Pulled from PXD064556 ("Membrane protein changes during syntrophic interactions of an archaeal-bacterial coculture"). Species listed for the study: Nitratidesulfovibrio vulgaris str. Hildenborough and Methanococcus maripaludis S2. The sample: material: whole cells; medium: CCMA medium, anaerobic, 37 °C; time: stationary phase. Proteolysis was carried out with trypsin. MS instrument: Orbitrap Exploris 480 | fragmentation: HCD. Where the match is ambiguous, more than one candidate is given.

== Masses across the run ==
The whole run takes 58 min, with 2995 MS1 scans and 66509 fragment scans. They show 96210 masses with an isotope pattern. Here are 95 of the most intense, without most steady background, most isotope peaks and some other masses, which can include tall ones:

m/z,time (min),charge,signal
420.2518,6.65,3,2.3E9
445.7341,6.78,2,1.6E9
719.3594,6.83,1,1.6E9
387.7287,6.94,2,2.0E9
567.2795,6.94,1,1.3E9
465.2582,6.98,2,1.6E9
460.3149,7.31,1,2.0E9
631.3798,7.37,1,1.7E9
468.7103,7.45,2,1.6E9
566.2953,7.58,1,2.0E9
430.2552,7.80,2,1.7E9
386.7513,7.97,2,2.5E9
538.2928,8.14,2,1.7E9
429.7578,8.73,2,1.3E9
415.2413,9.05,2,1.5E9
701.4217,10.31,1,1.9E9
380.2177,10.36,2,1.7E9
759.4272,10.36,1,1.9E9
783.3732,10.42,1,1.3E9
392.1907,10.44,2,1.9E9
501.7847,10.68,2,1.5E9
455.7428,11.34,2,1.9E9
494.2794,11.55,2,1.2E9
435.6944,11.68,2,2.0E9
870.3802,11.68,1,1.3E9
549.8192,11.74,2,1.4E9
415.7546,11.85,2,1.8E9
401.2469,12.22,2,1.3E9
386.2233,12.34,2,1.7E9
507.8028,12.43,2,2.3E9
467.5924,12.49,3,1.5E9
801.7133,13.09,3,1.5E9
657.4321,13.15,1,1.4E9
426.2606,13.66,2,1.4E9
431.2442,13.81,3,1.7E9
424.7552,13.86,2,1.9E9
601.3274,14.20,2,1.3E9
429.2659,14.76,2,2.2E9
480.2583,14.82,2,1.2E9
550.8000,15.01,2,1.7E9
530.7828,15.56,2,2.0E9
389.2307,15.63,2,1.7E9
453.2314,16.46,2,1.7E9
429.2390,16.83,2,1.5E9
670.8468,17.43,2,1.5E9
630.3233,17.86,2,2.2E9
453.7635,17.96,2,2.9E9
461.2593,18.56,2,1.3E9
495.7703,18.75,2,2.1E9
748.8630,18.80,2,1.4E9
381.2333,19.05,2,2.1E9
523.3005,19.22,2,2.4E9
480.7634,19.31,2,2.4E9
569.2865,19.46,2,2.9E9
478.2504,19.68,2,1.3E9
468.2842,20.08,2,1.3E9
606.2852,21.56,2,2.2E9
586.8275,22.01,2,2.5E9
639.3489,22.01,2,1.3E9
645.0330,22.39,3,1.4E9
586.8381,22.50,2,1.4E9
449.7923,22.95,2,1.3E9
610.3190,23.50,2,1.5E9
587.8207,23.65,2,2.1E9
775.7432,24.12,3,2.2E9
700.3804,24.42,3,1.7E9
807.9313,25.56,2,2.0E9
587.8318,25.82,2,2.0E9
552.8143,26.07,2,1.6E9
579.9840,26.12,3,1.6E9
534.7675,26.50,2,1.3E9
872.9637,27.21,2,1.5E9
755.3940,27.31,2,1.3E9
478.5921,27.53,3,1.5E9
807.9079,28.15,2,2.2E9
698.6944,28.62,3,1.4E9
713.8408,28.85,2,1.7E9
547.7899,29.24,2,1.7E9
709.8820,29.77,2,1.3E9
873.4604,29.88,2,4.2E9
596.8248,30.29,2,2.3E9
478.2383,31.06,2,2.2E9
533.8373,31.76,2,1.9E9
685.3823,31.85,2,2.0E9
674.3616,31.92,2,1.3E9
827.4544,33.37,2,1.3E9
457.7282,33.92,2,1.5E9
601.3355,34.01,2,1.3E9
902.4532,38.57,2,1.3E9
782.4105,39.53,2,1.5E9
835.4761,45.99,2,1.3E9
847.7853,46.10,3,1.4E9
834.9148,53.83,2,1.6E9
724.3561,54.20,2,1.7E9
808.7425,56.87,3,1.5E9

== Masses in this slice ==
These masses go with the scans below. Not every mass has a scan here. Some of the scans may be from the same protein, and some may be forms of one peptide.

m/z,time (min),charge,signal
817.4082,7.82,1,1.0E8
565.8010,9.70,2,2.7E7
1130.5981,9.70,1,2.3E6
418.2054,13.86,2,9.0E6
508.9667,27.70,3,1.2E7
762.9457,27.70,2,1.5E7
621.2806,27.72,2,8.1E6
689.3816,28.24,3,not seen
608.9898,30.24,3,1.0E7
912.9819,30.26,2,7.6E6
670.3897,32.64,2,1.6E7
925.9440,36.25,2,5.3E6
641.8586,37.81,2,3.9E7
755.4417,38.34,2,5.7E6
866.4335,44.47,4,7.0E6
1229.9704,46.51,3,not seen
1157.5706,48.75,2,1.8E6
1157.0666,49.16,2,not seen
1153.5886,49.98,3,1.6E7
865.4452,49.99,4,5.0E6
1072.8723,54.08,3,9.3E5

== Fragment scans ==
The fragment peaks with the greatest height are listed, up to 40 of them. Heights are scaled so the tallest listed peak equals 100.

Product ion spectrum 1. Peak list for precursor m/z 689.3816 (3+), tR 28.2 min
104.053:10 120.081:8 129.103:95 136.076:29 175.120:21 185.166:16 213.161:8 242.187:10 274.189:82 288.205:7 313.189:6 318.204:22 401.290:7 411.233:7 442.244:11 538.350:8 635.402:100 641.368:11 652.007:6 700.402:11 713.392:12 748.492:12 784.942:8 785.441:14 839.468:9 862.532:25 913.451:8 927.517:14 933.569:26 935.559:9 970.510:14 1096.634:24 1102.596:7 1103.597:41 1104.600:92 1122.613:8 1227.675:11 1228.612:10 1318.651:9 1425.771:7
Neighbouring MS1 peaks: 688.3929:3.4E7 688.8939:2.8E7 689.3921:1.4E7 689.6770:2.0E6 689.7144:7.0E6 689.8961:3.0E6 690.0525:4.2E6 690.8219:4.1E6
Fragment annotation:
- 635.402: y5
- 136.076: Y immonium
- 933.569: y8
- 862.532: y7
- 1096.634: y9
- 318.204: y5^2+
- 175.120: y1
- 970.510: b9
- 713.392: y12^2+
- 748.492: y6
- 1227.675: y10
- 641.368: b6
- 104.053: M immonium
- 242.187: b2
- 839.468: b8
- 1318.651: b12
- 538.350: y4
- 411.233: b8-H2O^2+
- 401.290: y3
- 288.205: y2
- 1425.771: y12
Peptide: IKGVENPTMYANLPHIIR - 98%
From: Lipoprotein, putative (DVU_1195, Q72CT8, Nitratidesulfovibrio vulgaris)

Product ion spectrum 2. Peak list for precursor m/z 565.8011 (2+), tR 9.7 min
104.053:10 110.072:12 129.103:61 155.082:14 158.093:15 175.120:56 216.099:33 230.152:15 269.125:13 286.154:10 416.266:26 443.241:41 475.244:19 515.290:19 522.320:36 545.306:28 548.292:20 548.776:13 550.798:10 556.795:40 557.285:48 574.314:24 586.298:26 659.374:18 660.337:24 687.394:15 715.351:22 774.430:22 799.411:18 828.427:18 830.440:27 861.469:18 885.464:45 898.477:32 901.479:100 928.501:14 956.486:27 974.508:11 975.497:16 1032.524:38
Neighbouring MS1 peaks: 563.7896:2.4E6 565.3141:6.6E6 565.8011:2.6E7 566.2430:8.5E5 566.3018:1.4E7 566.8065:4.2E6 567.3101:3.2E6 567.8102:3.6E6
Fragment annotation:
- 175.120: y1
- 557.285: precursor-NH3^2+
- 556.795: precursor-H2O^2+
- 216.099: b2
- 898.477: y8-NH3
- 545.306: y5
- 956.486: b9
- 586.298: b5
- 416.266: y4
- 660.337: y6
- 715.351: b6
- 828.427: b7
- 799.411: y7-NH3
- 158.093: y1-NH3
- 286.154: y3-NH3
Peptide: SQVRDEIGAR - 99%
From: Lipoprotein, putative (DVU_1195, Q72CT8, Nitratidesulfovibrio vulgaris)

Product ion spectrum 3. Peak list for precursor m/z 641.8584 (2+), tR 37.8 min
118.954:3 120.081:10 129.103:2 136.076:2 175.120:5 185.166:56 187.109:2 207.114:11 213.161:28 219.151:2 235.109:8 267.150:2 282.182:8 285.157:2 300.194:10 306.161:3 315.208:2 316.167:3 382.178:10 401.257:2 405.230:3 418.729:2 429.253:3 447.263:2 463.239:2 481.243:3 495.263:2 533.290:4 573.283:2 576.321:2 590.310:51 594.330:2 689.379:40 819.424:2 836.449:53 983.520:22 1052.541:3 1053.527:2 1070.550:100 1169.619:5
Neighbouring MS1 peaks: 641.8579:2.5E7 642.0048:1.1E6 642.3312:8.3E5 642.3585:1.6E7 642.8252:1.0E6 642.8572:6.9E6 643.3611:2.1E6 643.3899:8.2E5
Fragment annotation:
- 1070.550: y9
- 185.166: a2
- 836.449: y7
- 590.310: y5
- 689.379: y6
- 213.161: b2
- 983.520: y8
- 207.114: internal-SF-CO
- 382.178: internal-SFF
- 120.081: F immonium
- 300.194: b3
- 235.109: internal-SF
- 282.182: b3-H2O
- 175.120: y1
- 1169.619: y10
- 533.290: y4
- 306.161: y2
- 429.253: b4-H2O
- 405.230: y3
- 1052.541: y9-H2O
- 1053.527: y9-NH3
- 187.109: internal-VS
- 576.321: b5-H2O
- 418.729: y7^2+
- 285.157: internal-VGQ
- 594.330: b5
- 819.424: y7-NH3
- 573.283: y5-NH3
- 447.263: b4
Peptide: LVSFFVGQVMR - 99%
From: Aspartyl/glutamyl-tRNA(Asn/Gln) amidotransferase subunit B (gatB, Q72AV5, Nitratidesulfovibrio vulgaris)

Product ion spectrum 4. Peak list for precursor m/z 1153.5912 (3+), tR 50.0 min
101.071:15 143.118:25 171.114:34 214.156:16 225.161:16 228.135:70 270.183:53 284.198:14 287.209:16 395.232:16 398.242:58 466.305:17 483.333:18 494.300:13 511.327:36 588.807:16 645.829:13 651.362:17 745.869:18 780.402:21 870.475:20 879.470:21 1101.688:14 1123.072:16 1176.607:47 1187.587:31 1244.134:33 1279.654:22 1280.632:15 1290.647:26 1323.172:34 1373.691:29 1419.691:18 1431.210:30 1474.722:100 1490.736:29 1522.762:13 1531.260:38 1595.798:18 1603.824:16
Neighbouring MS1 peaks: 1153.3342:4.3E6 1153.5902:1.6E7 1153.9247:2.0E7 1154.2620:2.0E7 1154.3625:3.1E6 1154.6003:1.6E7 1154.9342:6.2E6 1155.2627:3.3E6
Fragment annotation:
- 1474.722: y28^2+
- 228.135: internal-VQ
- 398.242: b4
- 270.183: b3
- 1176.607: y11
- 1531.260: y29^2+
- 511.327: b5
- 171.114: b2
- 1323.172: y25^2+
- 1244.134: y23^2+
- 1187.587: y22^2+
- 1431.210: y27^2+
- 1373.691: y26^2+
- 1490.736: y14
- 1290.647: y12
- 143.118: a2
- 1279.654: y24^2+
- 879.470: y8
- 780.402: y7
- 745.869: y14^2+
- 1419.691: y13
- 483.333: a5
- 651.362: y6
- 1123.072: y21^2+
- 588.807: y11^2+
- 1603.824: y15
- 101.071: Q immonium
- 284.198: internal-VIA
- 645.829: y12^2+
- 494.300: b5-NH3
- 1522.762: y29-NH3^2+
Peptide: GLVQISDTSAIEQAVDEVIAENPAEVEAYRGGK - 99%
From: Aspartyl/glutamyl-tRNA(Asn/Gln) amidotransferase subunit B (gatB, Q72AV5, Nitratidesulfovibrio vulgaris)

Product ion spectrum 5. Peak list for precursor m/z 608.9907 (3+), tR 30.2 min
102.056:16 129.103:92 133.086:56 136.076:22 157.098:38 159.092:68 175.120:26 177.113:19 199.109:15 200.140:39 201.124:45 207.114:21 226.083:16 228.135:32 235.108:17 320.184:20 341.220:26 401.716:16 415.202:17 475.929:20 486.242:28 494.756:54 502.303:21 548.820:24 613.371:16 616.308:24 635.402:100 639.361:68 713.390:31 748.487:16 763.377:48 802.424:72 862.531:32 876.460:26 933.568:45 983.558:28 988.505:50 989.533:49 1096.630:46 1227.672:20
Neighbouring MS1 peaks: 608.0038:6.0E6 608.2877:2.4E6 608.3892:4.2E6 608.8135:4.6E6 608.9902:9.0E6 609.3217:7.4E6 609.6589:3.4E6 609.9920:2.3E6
Relative to scan 1, this peptide measures about 241.17 Da lighter. Shared peaks include that scan's y1, y5, y6, y7, y8, y9, y10 and y12^2+.
Fragment annotation:
- 635.402: y5
- 129.103: a2
- 1096.630: y9
- 933.568: y8
- 157.098: b2
- 862.531: y7
- 713.390: y12^2+
- 175.120: y1
- 548.820: y9^2+
- 136.076: Y immonium
- 1227.672: y10
- 748.487: y6
- 102.056: E immonium
Peptide: GVENPTMYANLPHIIR - 99%
From: Lipoprotein, putative (DVU_1195, Q72CT8, Nitratidesulfovibrio vulgaris)

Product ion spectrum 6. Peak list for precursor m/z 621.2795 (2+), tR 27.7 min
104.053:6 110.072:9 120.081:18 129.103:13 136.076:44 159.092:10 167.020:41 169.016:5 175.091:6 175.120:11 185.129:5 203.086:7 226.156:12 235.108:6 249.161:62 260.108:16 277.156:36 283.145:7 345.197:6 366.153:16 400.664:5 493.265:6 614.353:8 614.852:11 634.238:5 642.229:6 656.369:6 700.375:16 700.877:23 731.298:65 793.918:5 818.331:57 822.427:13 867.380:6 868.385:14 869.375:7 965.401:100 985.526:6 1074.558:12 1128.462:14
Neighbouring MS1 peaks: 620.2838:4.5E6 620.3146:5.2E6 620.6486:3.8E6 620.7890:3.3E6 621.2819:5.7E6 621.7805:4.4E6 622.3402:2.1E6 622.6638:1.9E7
Fragment annotation:
- 965.401: y7
- 249.161: a2
- 136.076: Y immonium
- 277.156: b2
- 1128.462: y8
- 175.120: y1
Peptide: IYYYDYEGR - 35%
From: Glycosyltransferase family 2 protein (H0S71_02140, A0A8T3W672, Methanococcus maripaludis), if the peptide is right

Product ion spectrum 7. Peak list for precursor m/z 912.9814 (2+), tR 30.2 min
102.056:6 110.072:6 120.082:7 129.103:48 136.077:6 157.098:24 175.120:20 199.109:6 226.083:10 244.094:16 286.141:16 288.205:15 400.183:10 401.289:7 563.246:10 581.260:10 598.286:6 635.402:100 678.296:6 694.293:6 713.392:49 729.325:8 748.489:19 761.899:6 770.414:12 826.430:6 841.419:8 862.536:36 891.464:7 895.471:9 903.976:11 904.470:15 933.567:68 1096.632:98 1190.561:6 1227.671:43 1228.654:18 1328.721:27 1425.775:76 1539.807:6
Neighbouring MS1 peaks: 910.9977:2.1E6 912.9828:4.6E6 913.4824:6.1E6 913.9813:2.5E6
The same neutral mass as scan 5, in a different charge state and at about the same time. The peaks in common include scan 5's y1, y5, y6, y7, y8, y9, y10 and y12^2+.
Fragment annotation:
- 635.402: y5
- 1096.632: y9
- 1425.775: y12
- 933.567: y8
- 713.392: y12^2+
- 129.103: a2
- 1227.671: y10
- 862.536: y7
- 1328.721: y11
- 157.098: b2
- 175.120: y1
- 748.489: y6
- 244.094: internal-EN
- 286.141: b3
- 904.470: precursor-NH3^2+
- 288.205: y2
- 770.414: y13^2+
- 903.976: precursor-H2O^2+
- 581.260: b6-NH3
- 226.083: internal-EN-H2O
- 400.183: b4
- 729.325: b7
- 401.289: y3
- 110.072: H immonium
- 102.056: E immonium
- 1539.807: y13
- 199.109: internal-PT
- 761.899: y13-NH3^2+
- 136.077: Y immonium
- 1190.561: b11
- 678.296: internal-PTMYAN
- 598.286: b6
Peptide: GVENPTMYANLPHIIR - 99%
From: Lipoprotein, putative (DVU_1195, Q72CT8, Nitratidesulfovibrio vulgaris)

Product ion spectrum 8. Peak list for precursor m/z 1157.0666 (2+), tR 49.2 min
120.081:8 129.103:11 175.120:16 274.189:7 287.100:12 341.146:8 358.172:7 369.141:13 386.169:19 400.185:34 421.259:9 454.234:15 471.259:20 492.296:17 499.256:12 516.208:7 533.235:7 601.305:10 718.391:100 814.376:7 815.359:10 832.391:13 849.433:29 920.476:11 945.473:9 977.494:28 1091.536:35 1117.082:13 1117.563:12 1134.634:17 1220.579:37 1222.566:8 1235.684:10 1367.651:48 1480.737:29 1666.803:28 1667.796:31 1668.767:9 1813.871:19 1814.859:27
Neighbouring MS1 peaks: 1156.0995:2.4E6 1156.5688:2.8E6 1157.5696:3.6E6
Fragment annotation:
- 718.391: y6
- 1367.651: y12
- 1220.579: y11
- 1091.536: y10
- 400.185: b4
- 1667.796: y15 isotope
- 1480.737: y13
- 849.433: y7
- 977.494: y9
- 1666.803: y15
- 471.259: a5
- 386.169: internal-GNDV
- 1813.871: y16
- 492.296: y4
- 175.120: y1
- 832.391: b8
- 287.100: internal-GND
- 499.256: b5
- 920.476: y8
- 815.359: b8-NH3
- 421.259: y3
- 945.473: b9
- 120.081: F immonium
- 274.189: y2
- 814.376: b8-H2O
Peptide: IGNDVFGELFENGAMPEAFVR with an M+1 precursor - 99%
From: Aspartyl/glutamyl-tRNA(Asn/Gln) amidotransferase subunit B (gatB, Q72AV5, Nitratidesulfovibrio vulgaris)

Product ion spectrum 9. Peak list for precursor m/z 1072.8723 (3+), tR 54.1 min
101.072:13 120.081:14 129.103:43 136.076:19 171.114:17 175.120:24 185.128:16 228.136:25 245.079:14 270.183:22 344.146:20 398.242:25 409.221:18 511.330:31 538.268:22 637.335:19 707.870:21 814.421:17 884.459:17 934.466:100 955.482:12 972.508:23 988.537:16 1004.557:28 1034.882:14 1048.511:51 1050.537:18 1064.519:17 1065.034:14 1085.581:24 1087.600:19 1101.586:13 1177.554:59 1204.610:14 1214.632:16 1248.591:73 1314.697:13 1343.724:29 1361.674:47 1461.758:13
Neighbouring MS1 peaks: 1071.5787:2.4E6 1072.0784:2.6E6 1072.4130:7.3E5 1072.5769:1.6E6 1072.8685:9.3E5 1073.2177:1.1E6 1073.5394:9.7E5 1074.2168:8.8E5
Compared with scan 4, this peptide measures about 242.16 Da lighter. Shared peaks include that scan's b2, b3, b4 and b5. Moved by the same mass: scan 4's y11 to 934.466 (y8 here), y12 to 1048.511 (y9 here), y13 to 1177.554 (y10 here), y14 to 1248.591 (y11 here), y15 to 1361.674 (y12 here).
Fragment annotation:
- 934.466: y8
- 1248.591: y11
- 1177.554: y10
- 1048.511: y9
- 1361.674: y12
- 511.330: b5
- 228.136: internal-VQ
- 398.242: b4
- 175.120: y1
- 1085.581: b11
- 972.508: b10
- 538.268: y4
- 270.183: b3
- 344.146: internal-VDE
- 136.076: Y immonium
- 637.335: y5
- 409.221: y3
- 171.114: b2
- 185.128: internal-AI
- 1214.632: b12
- 245.079: internal-DE
- 101.072: Q immonium
- 955.482: b10-NH3
Peptide: GLVQISDTSAIEQAVDEVIAENPAEVEAYR - 99%
From: Aspartyl/glutamyl-tRNA(Asn/Gln) amidotransferase subunit B (gatB, Q72AV5, Nitratidesulfovibrio vulgaris)

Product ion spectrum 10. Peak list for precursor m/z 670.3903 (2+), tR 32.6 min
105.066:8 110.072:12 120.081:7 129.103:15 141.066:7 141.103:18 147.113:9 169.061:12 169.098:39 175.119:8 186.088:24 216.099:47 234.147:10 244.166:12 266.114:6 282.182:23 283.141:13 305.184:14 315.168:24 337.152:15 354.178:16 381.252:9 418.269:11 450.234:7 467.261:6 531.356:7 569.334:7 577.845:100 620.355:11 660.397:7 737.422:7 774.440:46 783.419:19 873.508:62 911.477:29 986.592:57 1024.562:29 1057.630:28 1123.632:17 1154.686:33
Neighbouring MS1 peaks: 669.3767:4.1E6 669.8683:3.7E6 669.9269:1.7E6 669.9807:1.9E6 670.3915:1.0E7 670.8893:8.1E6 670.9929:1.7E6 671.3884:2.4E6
Fragment annotation:
- 577.845: y11^2+
- 873.508: y8
- 986.592: y9
- 774.440: y7
- 169.098: internal-PA
- 1154.686: y11
- 1057.630: y10
- 186.088: b2
- 282.182: internal-PAL
- 141.103: internal-PA-CO
- 354.178: b4
- 129.103: y1-H2O
- 337.152: b4-NH3
- 305.184: y3
- 283.141: b3
- 169.061: b2-NH3
- 418.269: y4
- 234.147: y2
- 381.252: internal-PALV
- 147.113: y1
- 531.356: y5
- 660.397: y6
- 450.234: b5-NH3
- 569.334: y11-NH3^2+
- 467.261: b5
- 266.114: b3-NH3
Peptide: ANPALVNELLASK - 99%
From: Aspartyl/glutamyl-tRNA(Asn/Gln) amidotransferase subunit B (gatB, Q72AV5, Nitratidesulfovibrio vulgaris)

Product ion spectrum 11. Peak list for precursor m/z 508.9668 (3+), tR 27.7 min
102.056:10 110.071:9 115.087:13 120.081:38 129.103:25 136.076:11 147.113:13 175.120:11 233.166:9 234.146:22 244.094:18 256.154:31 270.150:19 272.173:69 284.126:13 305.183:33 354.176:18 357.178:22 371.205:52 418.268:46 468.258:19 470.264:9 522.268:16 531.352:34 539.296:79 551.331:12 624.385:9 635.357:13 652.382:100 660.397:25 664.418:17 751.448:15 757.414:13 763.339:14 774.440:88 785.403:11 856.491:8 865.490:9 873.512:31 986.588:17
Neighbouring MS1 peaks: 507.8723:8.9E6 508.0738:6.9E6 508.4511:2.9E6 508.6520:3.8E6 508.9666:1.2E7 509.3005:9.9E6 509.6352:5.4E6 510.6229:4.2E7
Against scan 10, this peptide measures about 185.11 Da heavier. Shared peaks include that scan's y2, y3, y4, y5, y6, y7, y8 and y9. Moved by the same mass: that scan's b2 to 371.205 (b4 here), b3 to 468.258 (b5 here), b4 to 539.296 (b6 here), b5 to 652.382 (b7 here).
Fragment annotation:
- 652.382: b7
- 774.440: y7
- 539.296: b6
- 371.205: b4
- 418.268: y4
- 531.352: y5
- 305.183: y3
- 873.512: y8
- 660.397: y6
- 129.103: y1-H2O
- 234.146: y2
- 357.178: internal-NEL
- 468.258: b5
- 270.150: b6^2+
- 354.176: b4-NH3
- 244.094: internal-NE
- 986.588: y9
- 522.268: b6-NH3
- 751.448: b8
- 147.113: y1
- 757.414: y7-NH3
- 635.357: b7-NH3
- 102.056: E immonium
- 624.385: a7
- 470.264: internal-NELL
- 865.490: b9
Peptide: GKANPALVNELLASK - 99%
From: Aspartyl/glutamyl-tRNA(Asn/Gln) amidotransferase subunit B (gatB, Q72AV5, Nitratidesulfovibrio vulgaris)

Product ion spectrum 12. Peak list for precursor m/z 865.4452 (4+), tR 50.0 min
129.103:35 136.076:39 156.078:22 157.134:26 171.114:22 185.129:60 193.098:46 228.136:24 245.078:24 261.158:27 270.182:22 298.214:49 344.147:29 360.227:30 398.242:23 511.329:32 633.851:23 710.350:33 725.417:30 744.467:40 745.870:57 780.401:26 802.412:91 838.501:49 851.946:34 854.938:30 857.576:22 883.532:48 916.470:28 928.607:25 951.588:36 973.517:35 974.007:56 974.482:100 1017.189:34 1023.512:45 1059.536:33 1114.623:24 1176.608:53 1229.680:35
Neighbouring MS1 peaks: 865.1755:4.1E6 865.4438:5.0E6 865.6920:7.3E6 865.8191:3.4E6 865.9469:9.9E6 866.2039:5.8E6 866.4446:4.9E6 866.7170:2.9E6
Same neutral mass as scan 4, at another charge and at about the same time. Shared peaks include that scan's b2, b3, b4, b5, y7, y11 and y14^2+.
Fragment annotation:
- 802.412: y15^2+
- 745.870: y14^2+
- 1176.608: y11
- 1023.512: y19^2+
- 136.076: Y immonium
- 129.103: y1-H2O
- 851.946: y16^2+
- 710.350: y13^2+
- 511.329: b5
- 344.147: internal-VDE
- 916.470: y17^2+
- 261.158: y3
- 780.401: y7
- 398.242: b4
- 171.114: b2
- 270.182: b3
Peptide: GLVQISDTSAIEQAVDEVIAENPAEVEAYRGGK - 90%
From: Aspartyl/glutamyl-tRNA(Asn/Gln) amidotransferase subunit B (gatB, Q72AV5, Nitratidesulfovibrio vulgaris)
Apparently also in the isolation window: MQRPLVIIAEDVDGEALATLVVNK/3 at m/z 865.49, with y3 360.227, b6 725.417, y7 744.467, b7 838.501, b8 951.588, y12 1229.680

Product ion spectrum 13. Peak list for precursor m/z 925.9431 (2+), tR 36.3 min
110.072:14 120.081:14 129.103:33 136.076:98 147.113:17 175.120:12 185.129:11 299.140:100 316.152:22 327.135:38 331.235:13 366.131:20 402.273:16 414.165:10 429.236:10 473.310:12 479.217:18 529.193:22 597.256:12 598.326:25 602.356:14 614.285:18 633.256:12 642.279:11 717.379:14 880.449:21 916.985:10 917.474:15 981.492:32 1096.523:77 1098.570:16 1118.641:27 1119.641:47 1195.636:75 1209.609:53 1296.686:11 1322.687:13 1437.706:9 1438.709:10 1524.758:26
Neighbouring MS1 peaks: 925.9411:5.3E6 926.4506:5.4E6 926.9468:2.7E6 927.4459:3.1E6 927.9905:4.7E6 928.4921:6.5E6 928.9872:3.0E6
Fragment annotation:
- 299.140: a2
- 136.076: Y immonium
- 1096.523: y10
- 1209.609: y11
- 327.135: b2
- 129.103: y1-H2O
- 981.492: y9
- 1524.758: y14
- 529.193: b4
- 316.152: internal-SDL
- 880.449: y8
- 366.131: internal-YSD
- 479.217: internal-YSDL
- 614.285: a5
- 147.113: y1
- 402.273: y4
- 602.356: y6
- 717.379: y7
- 331.235: y3
- 1322.687: y12
- 473.310: y5
- 642.279: b5
- 185.129: internal-AI
- 1438.709: y13 isotope
- 414.165: b3
- 429.236: internal-SDLL
- 1437.706: y13
Peptide: YYSDLLDTYDEAAAIK - 99%
From: Lipoprotein, putative (DVU_1195, Q72CT8, Nitratidesulfovibrio vulgaris)

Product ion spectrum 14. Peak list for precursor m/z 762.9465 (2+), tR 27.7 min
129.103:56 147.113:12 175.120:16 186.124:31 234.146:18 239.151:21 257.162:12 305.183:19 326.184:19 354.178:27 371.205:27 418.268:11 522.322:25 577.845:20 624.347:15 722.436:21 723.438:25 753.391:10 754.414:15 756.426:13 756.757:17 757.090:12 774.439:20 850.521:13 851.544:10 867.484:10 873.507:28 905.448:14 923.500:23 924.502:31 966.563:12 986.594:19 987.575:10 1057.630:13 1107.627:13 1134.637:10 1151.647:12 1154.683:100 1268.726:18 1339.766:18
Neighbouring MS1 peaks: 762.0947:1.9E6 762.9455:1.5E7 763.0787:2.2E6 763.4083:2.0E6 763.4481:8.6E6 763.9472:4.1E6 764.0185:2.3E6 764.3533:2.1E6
Same neutral mass as scan 11, in a different charge state and at about the same time. Shared peaks include that scan's b4, y1, y2, y3, y4, y7, y8 and y9.
Fragment annotation:
- 1154.683: y11
- 129.103: y1-H2O
- 186.124: b2
- 873.507: y8
- 354.178: b4-NH3
- 371.205: b4
- 239.151: b3-H2O
- 577.845: y11^2+
- 774.439: y7
- 305.183: y3
- 986.594: y9
- 1268.726: y12
- 234.146: y2
- 1339.766: y13
- 1057.630: y10
- 1107.627: b11
- 756.426: y7-H2O
- 257.162: b3
- 147.113: y1
- 418.268: y4
Peptide: GKANPALVNELLASK - 99%
From: Aspartyl/glutamyl-tRNA(Asn/Gln) amidotransferase subunit B (gatB, Q72AV5, Nitratidesulfovibrio vulgaris)

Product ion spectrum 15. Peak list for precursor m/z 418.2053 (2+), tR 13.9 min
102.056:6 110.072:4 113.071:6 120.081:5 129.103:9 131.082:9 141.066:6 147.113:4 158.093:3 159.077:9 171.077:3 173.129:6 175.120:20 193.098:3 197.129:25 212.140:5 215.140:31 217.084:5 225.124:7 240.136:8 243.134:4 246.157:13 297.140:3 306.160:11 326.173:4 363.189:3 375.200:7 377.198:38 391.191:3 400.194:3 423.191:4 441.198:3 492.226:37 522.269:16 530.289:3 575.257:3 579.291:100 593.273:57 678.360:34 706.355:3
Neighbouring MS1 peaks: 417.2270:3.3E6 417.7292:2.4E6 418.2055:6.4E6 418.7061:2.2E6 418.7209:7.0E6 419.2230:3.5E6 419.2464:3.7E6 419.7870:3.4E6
Fragment annotation:
- 593.273: y5
- 377.198: y3
- 492.226: y4
- 215.140: a2
- 175.120: y1
- 306.160: y2
- 225.124: b2-H2O
- 102.056: a1
- 217.084: internal-TD
- 243.134: b2
- 326.173: b3-H2O
- 575.257: y5-H2O
- 706.355: y6
- 297.140: y5^2+
- 158.093: y1-NH3
- 441.198: b4-H2O
Peptide: ELTDAMR - 99%
From: Lipoprotein, putative (DVU_1195, Q72CT8, Nitratidesulfovibrio vulgaris)
Apparently also in the isolation window: GTVGFEAR/2 at m/z 418.72, with b2 159.077, y2 246.157, y3 375.200, y4 522.269, y5 579.291, y6 678.360

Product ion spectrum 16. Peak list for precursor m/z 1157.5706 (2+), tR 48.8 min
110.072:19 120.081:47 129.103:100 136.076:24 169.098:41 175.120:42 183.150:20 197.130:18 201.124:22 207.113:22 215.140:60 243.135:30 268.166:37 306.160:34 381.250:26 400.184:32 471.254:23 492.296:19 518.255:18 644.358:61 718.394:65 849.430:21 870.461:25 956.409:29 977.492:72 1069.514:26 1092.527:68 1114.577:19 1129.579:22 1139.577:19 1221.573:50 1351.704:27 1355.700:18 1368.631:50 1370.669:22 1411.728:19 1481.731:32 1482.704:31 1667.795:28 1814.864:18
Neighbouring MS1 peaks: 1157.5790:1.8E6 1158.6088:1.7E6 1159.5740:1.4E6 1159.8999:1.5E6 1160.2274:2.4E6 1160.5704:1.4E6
Fragment annotation:
- 977.492: y9
- 1092.527: b10
- 718.394: y6
- 215.140: internal-EL-CO
- 1368.631: y12
- 1221.573: b11
- 120.081: F immonium
- 175.120: y1
- 400.184: b4
- 1481.731: y13
- 243.135: internal-EL
- 1667.795: y15
- 849.430: y7
- 492.296: y4
- 1814.864: y16
Peptide: IGNDVFGELFEN[Deamidated]GAMPEAFVR with an M+1 precursor - 90%
From: Aspartyl/glutamyl-tRNA(Asn/Gln) amidotransferase subunit B (gatB, Q72AV5, Nitratidesulfovibrio vulgaris)

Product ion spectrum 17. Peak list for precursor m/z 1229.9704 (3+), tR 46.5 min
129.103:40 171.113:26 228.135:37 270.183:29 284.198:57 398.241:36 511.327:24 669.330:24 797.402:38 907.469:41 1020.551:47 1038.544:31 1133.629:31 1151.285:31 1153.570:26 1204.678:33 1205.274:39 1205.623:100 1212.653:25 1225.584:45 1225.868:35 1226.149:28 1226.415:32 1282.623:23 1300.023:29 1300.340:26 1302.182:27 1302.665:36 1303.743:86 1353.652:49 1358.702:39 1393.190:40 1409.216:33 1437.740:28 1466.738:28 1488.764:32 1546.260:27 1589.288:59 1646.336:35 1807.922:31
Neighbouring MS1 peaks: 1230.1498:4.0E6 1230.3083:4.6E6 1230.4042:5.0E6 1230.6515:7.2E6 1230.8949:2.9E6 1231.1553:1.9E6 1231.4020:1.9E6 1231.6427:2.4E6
Relative to scan 4, the neutral mass is about 229.14 Da heavier. The peaks in common include that scan's b2, b3, b4 and b5. Shifted by that mass, divided by the ion's charge: scan 4's y23^2+ to 1358.702 (y25^2+ here), y25^2+ to 1437.740 (y27^2+ here), y28^2+ to 1589.288 (y30^2+ here).
Fragment annotation:
- 1589.288: y30^2+
- 129.103: y1-H2O
- 1358.702: y25^2+
- 797.402: b8-NH3
- 398.241: b4
- 270.183: b3
- 1437.740: y27^2+
- 171.113: b2
- 511.327: b5
Peptide: GLVQISDTSAIEQAVDEVIAENPAEVEAYRGGKTK - 60%
From: Aspartyl/glutamyl-tRNA(Asn/Gln) amidotransferase subunit B (gatB, Q72AV5, Nitratidesulfovibrio vulgaris), if the peptide is right

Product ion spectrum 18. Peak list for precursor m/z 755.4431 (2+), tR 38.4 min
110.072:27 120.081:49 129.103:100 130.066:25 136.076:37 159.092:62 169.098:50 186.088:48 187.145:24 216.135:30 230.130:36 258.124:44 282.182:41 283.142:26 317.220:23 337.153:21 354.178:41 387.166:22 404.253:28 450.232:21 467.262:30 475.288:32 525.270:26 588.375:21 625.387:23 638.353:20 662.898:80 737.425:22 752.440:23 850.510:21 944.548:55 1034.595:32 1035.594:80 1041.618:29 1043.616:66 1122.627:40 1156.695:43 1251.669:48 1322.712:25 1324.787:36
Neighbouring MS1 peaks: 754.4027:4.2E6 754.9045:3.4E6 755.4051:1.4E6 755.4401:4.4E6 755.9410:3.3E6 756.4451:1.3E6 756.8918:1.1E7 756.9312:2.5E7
Against scan 10, this peptide measures about 170.11 Da heavier. Recurring here: that scan's b2, b3, b4 and b5. Shifted by that mass: that scan's y1 to 317.220 (y3 here), y2 to 404.253 (y4 here), y3 to 475.288 (y5 here), y4 to 588.375 (y6 here), y7 to 944.548 (y9 here).
Fragment annotation:
- 1035.594: b10
- 662.898: y13^2+
- 1043.616: y10
- 944.548: y9
- 169.098: internal-PA
- 186.088: b2
- 1156.695: y11
- 354.178: b4
- 282.182: internal-PAL
- 1324.787: y13
- 475.288: y5
- 216.135: internal-SK
- 467.262: b5
- 404.253: y4
- 283.142: b3
- 317.220: y3
- 337.153: b4-NH3
- 450.232: b5-NH3
- 588.375: y6
Peptide: ANPALVNELLASKLG - 99%
From: Aspartyl/glutamyl-tRNA(Asn/Gln) amidotransferase subunit B (gatB, Q72AV5, Nitratidesulfovibrio vulgaris)
Apparently also in the isolation window: WAESPSVLLGSFSK/2 at m/z 754.40, with b2 258.124, b3 387.166, y5 525.270, y6 638.353, y8 850.510, y10 1034.595

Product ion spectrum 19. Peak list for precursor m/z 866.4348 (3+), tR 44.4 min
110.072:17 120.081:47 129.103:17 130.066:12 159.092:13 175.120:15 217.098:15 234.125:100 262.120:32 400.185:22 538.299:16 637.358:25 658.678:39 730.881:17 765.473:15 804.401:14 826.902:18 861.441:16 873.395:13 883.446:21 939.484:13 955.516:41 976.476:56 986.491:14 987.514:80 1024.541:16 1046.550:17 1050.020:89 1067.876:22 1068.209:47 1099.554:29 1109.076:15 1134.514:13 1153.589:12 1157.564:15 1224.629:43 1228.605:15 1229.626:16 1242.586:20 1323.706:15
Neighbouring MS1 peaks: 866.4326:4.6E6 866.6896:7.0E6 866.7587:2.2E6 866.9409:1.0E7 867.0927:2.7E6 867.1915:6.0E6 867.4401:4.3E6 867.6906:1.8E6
Fragment annotation:
- 1050.020: y18^2+
- 976.476: y17^2+
- 120.081: F immonium
- 1099.554: y19^2+
- 400.185: b4
- 883.446: y15^2+
- 1242.586: y22^2+
- 826.902: y14^2+
- 175.120: y1
Peptide: IGNDVFGELFENGAMPEAFVRER - 90%
From: Aspartyl/glutamyl-tRNA(Asn/Gln) amidotransferase subunit B (gatB, Q72AV5, Nitratidesulfovibrio vulgaris)
Apparently also in the isolation window: NFGSWLYHEILEPGVLM[Oxidation]HVAESGDKVYTVR/4 at m/z 866.43, with b2 262.120, y4 538.299, b9 1134.514, y10 1153.589, y11 1224.629, y12 1323.706

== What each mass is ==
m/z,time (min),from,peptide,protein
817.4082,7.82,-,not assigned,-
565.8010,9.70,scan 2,SQVRDEIGAR,"Lipoprotein, putative (Q72CT8)"
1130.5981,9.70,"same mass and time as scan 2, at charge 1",SQVRDEIGAR,"Lipoprotein, putative (Q72CT8)"
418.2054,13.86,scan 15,ELTDAMR,"Lipoprotein, putative (Q72CT8)"
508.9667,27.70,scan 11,GKANPALVNELLASK,gatB
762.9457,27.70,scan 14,GKANPALVNELLASK,gatB
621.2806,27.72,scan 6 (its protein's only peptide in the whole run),IYYYDYEGR (only a guess),"Glycosyltransferase family 2 protein (A0A8T3W672), if the peptide is right (rests on one peptide)"
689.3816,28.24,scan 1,IKGVENPTMYANLPHIIR,"Lipoprotein, putative (Q72CT8)"
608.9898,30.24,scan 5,GVENPTMYANLPHIIR,"Lipoprotein, putative (Q72CT8)"
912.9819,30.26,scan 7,GVENPTMYANLPHIIR,"Lipoprotein, putative (Q72CT8)"
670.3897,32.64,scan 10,ANPALVNELLASK,gatB
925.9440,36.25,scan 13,YYSDLLDTYDEAAAIK,"Lipoprotein, putative (Q72CT8)"
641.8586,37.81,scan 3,LVSFFVGQVMR,gatB
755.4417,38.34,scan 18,ANPALVNELLASKLG,gatB
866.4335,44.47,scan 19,IGNDVFGELFENGAMPEAFVRER,gatB
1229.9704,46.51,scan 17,GLVQISDTSAIEQAVDEVIAENPAEVEAYRGGKTK (uncertain),"gatB, if the peptide is right"
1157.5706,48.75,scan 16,IGNDVFGELFEN[Deamidated]GAMPEAFVR with an M+1 precursor,gatB
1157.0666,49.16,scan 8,IGNDVFGELFENGAMPEAFVR with an M+1 precursor,gatB
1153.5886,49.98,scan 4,GLVQISDTSAIEQAVDEVIAENPAEVEAYRGGK,gatB
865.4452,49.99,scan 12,GLVQISDTSAIEQAVDEVIAENPAEVEAYRGGK,gatB
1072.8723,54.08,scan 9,GLVQISDTSAIEQAVDEVIAENPAEVEAYR,gatB

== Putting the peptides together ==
- Scans 1, 2, 5, 7, 13 and 15: 5 peptides of Lipoprotein, putative (DVU_1195, Q72CT8, Nitratidesulfovibrio vulgaris). These scans cover residues 48-75, 139-154 and 163-169 of its 172 residues.
- Scans 3, 4, 8, 9, 10, 11, 12, 14, 16, 18 and 19: 8 peptides of Aspartyl/glutamyl-tRNA(Asn/Gln) amidotransferase subunit B (gatB, Q72AV5, Nitratidesulfovibrio vulgaris). These scans cover residues 388-443, 446-456 and 460-476 of its 476 residues. Scan 17 may belong here too.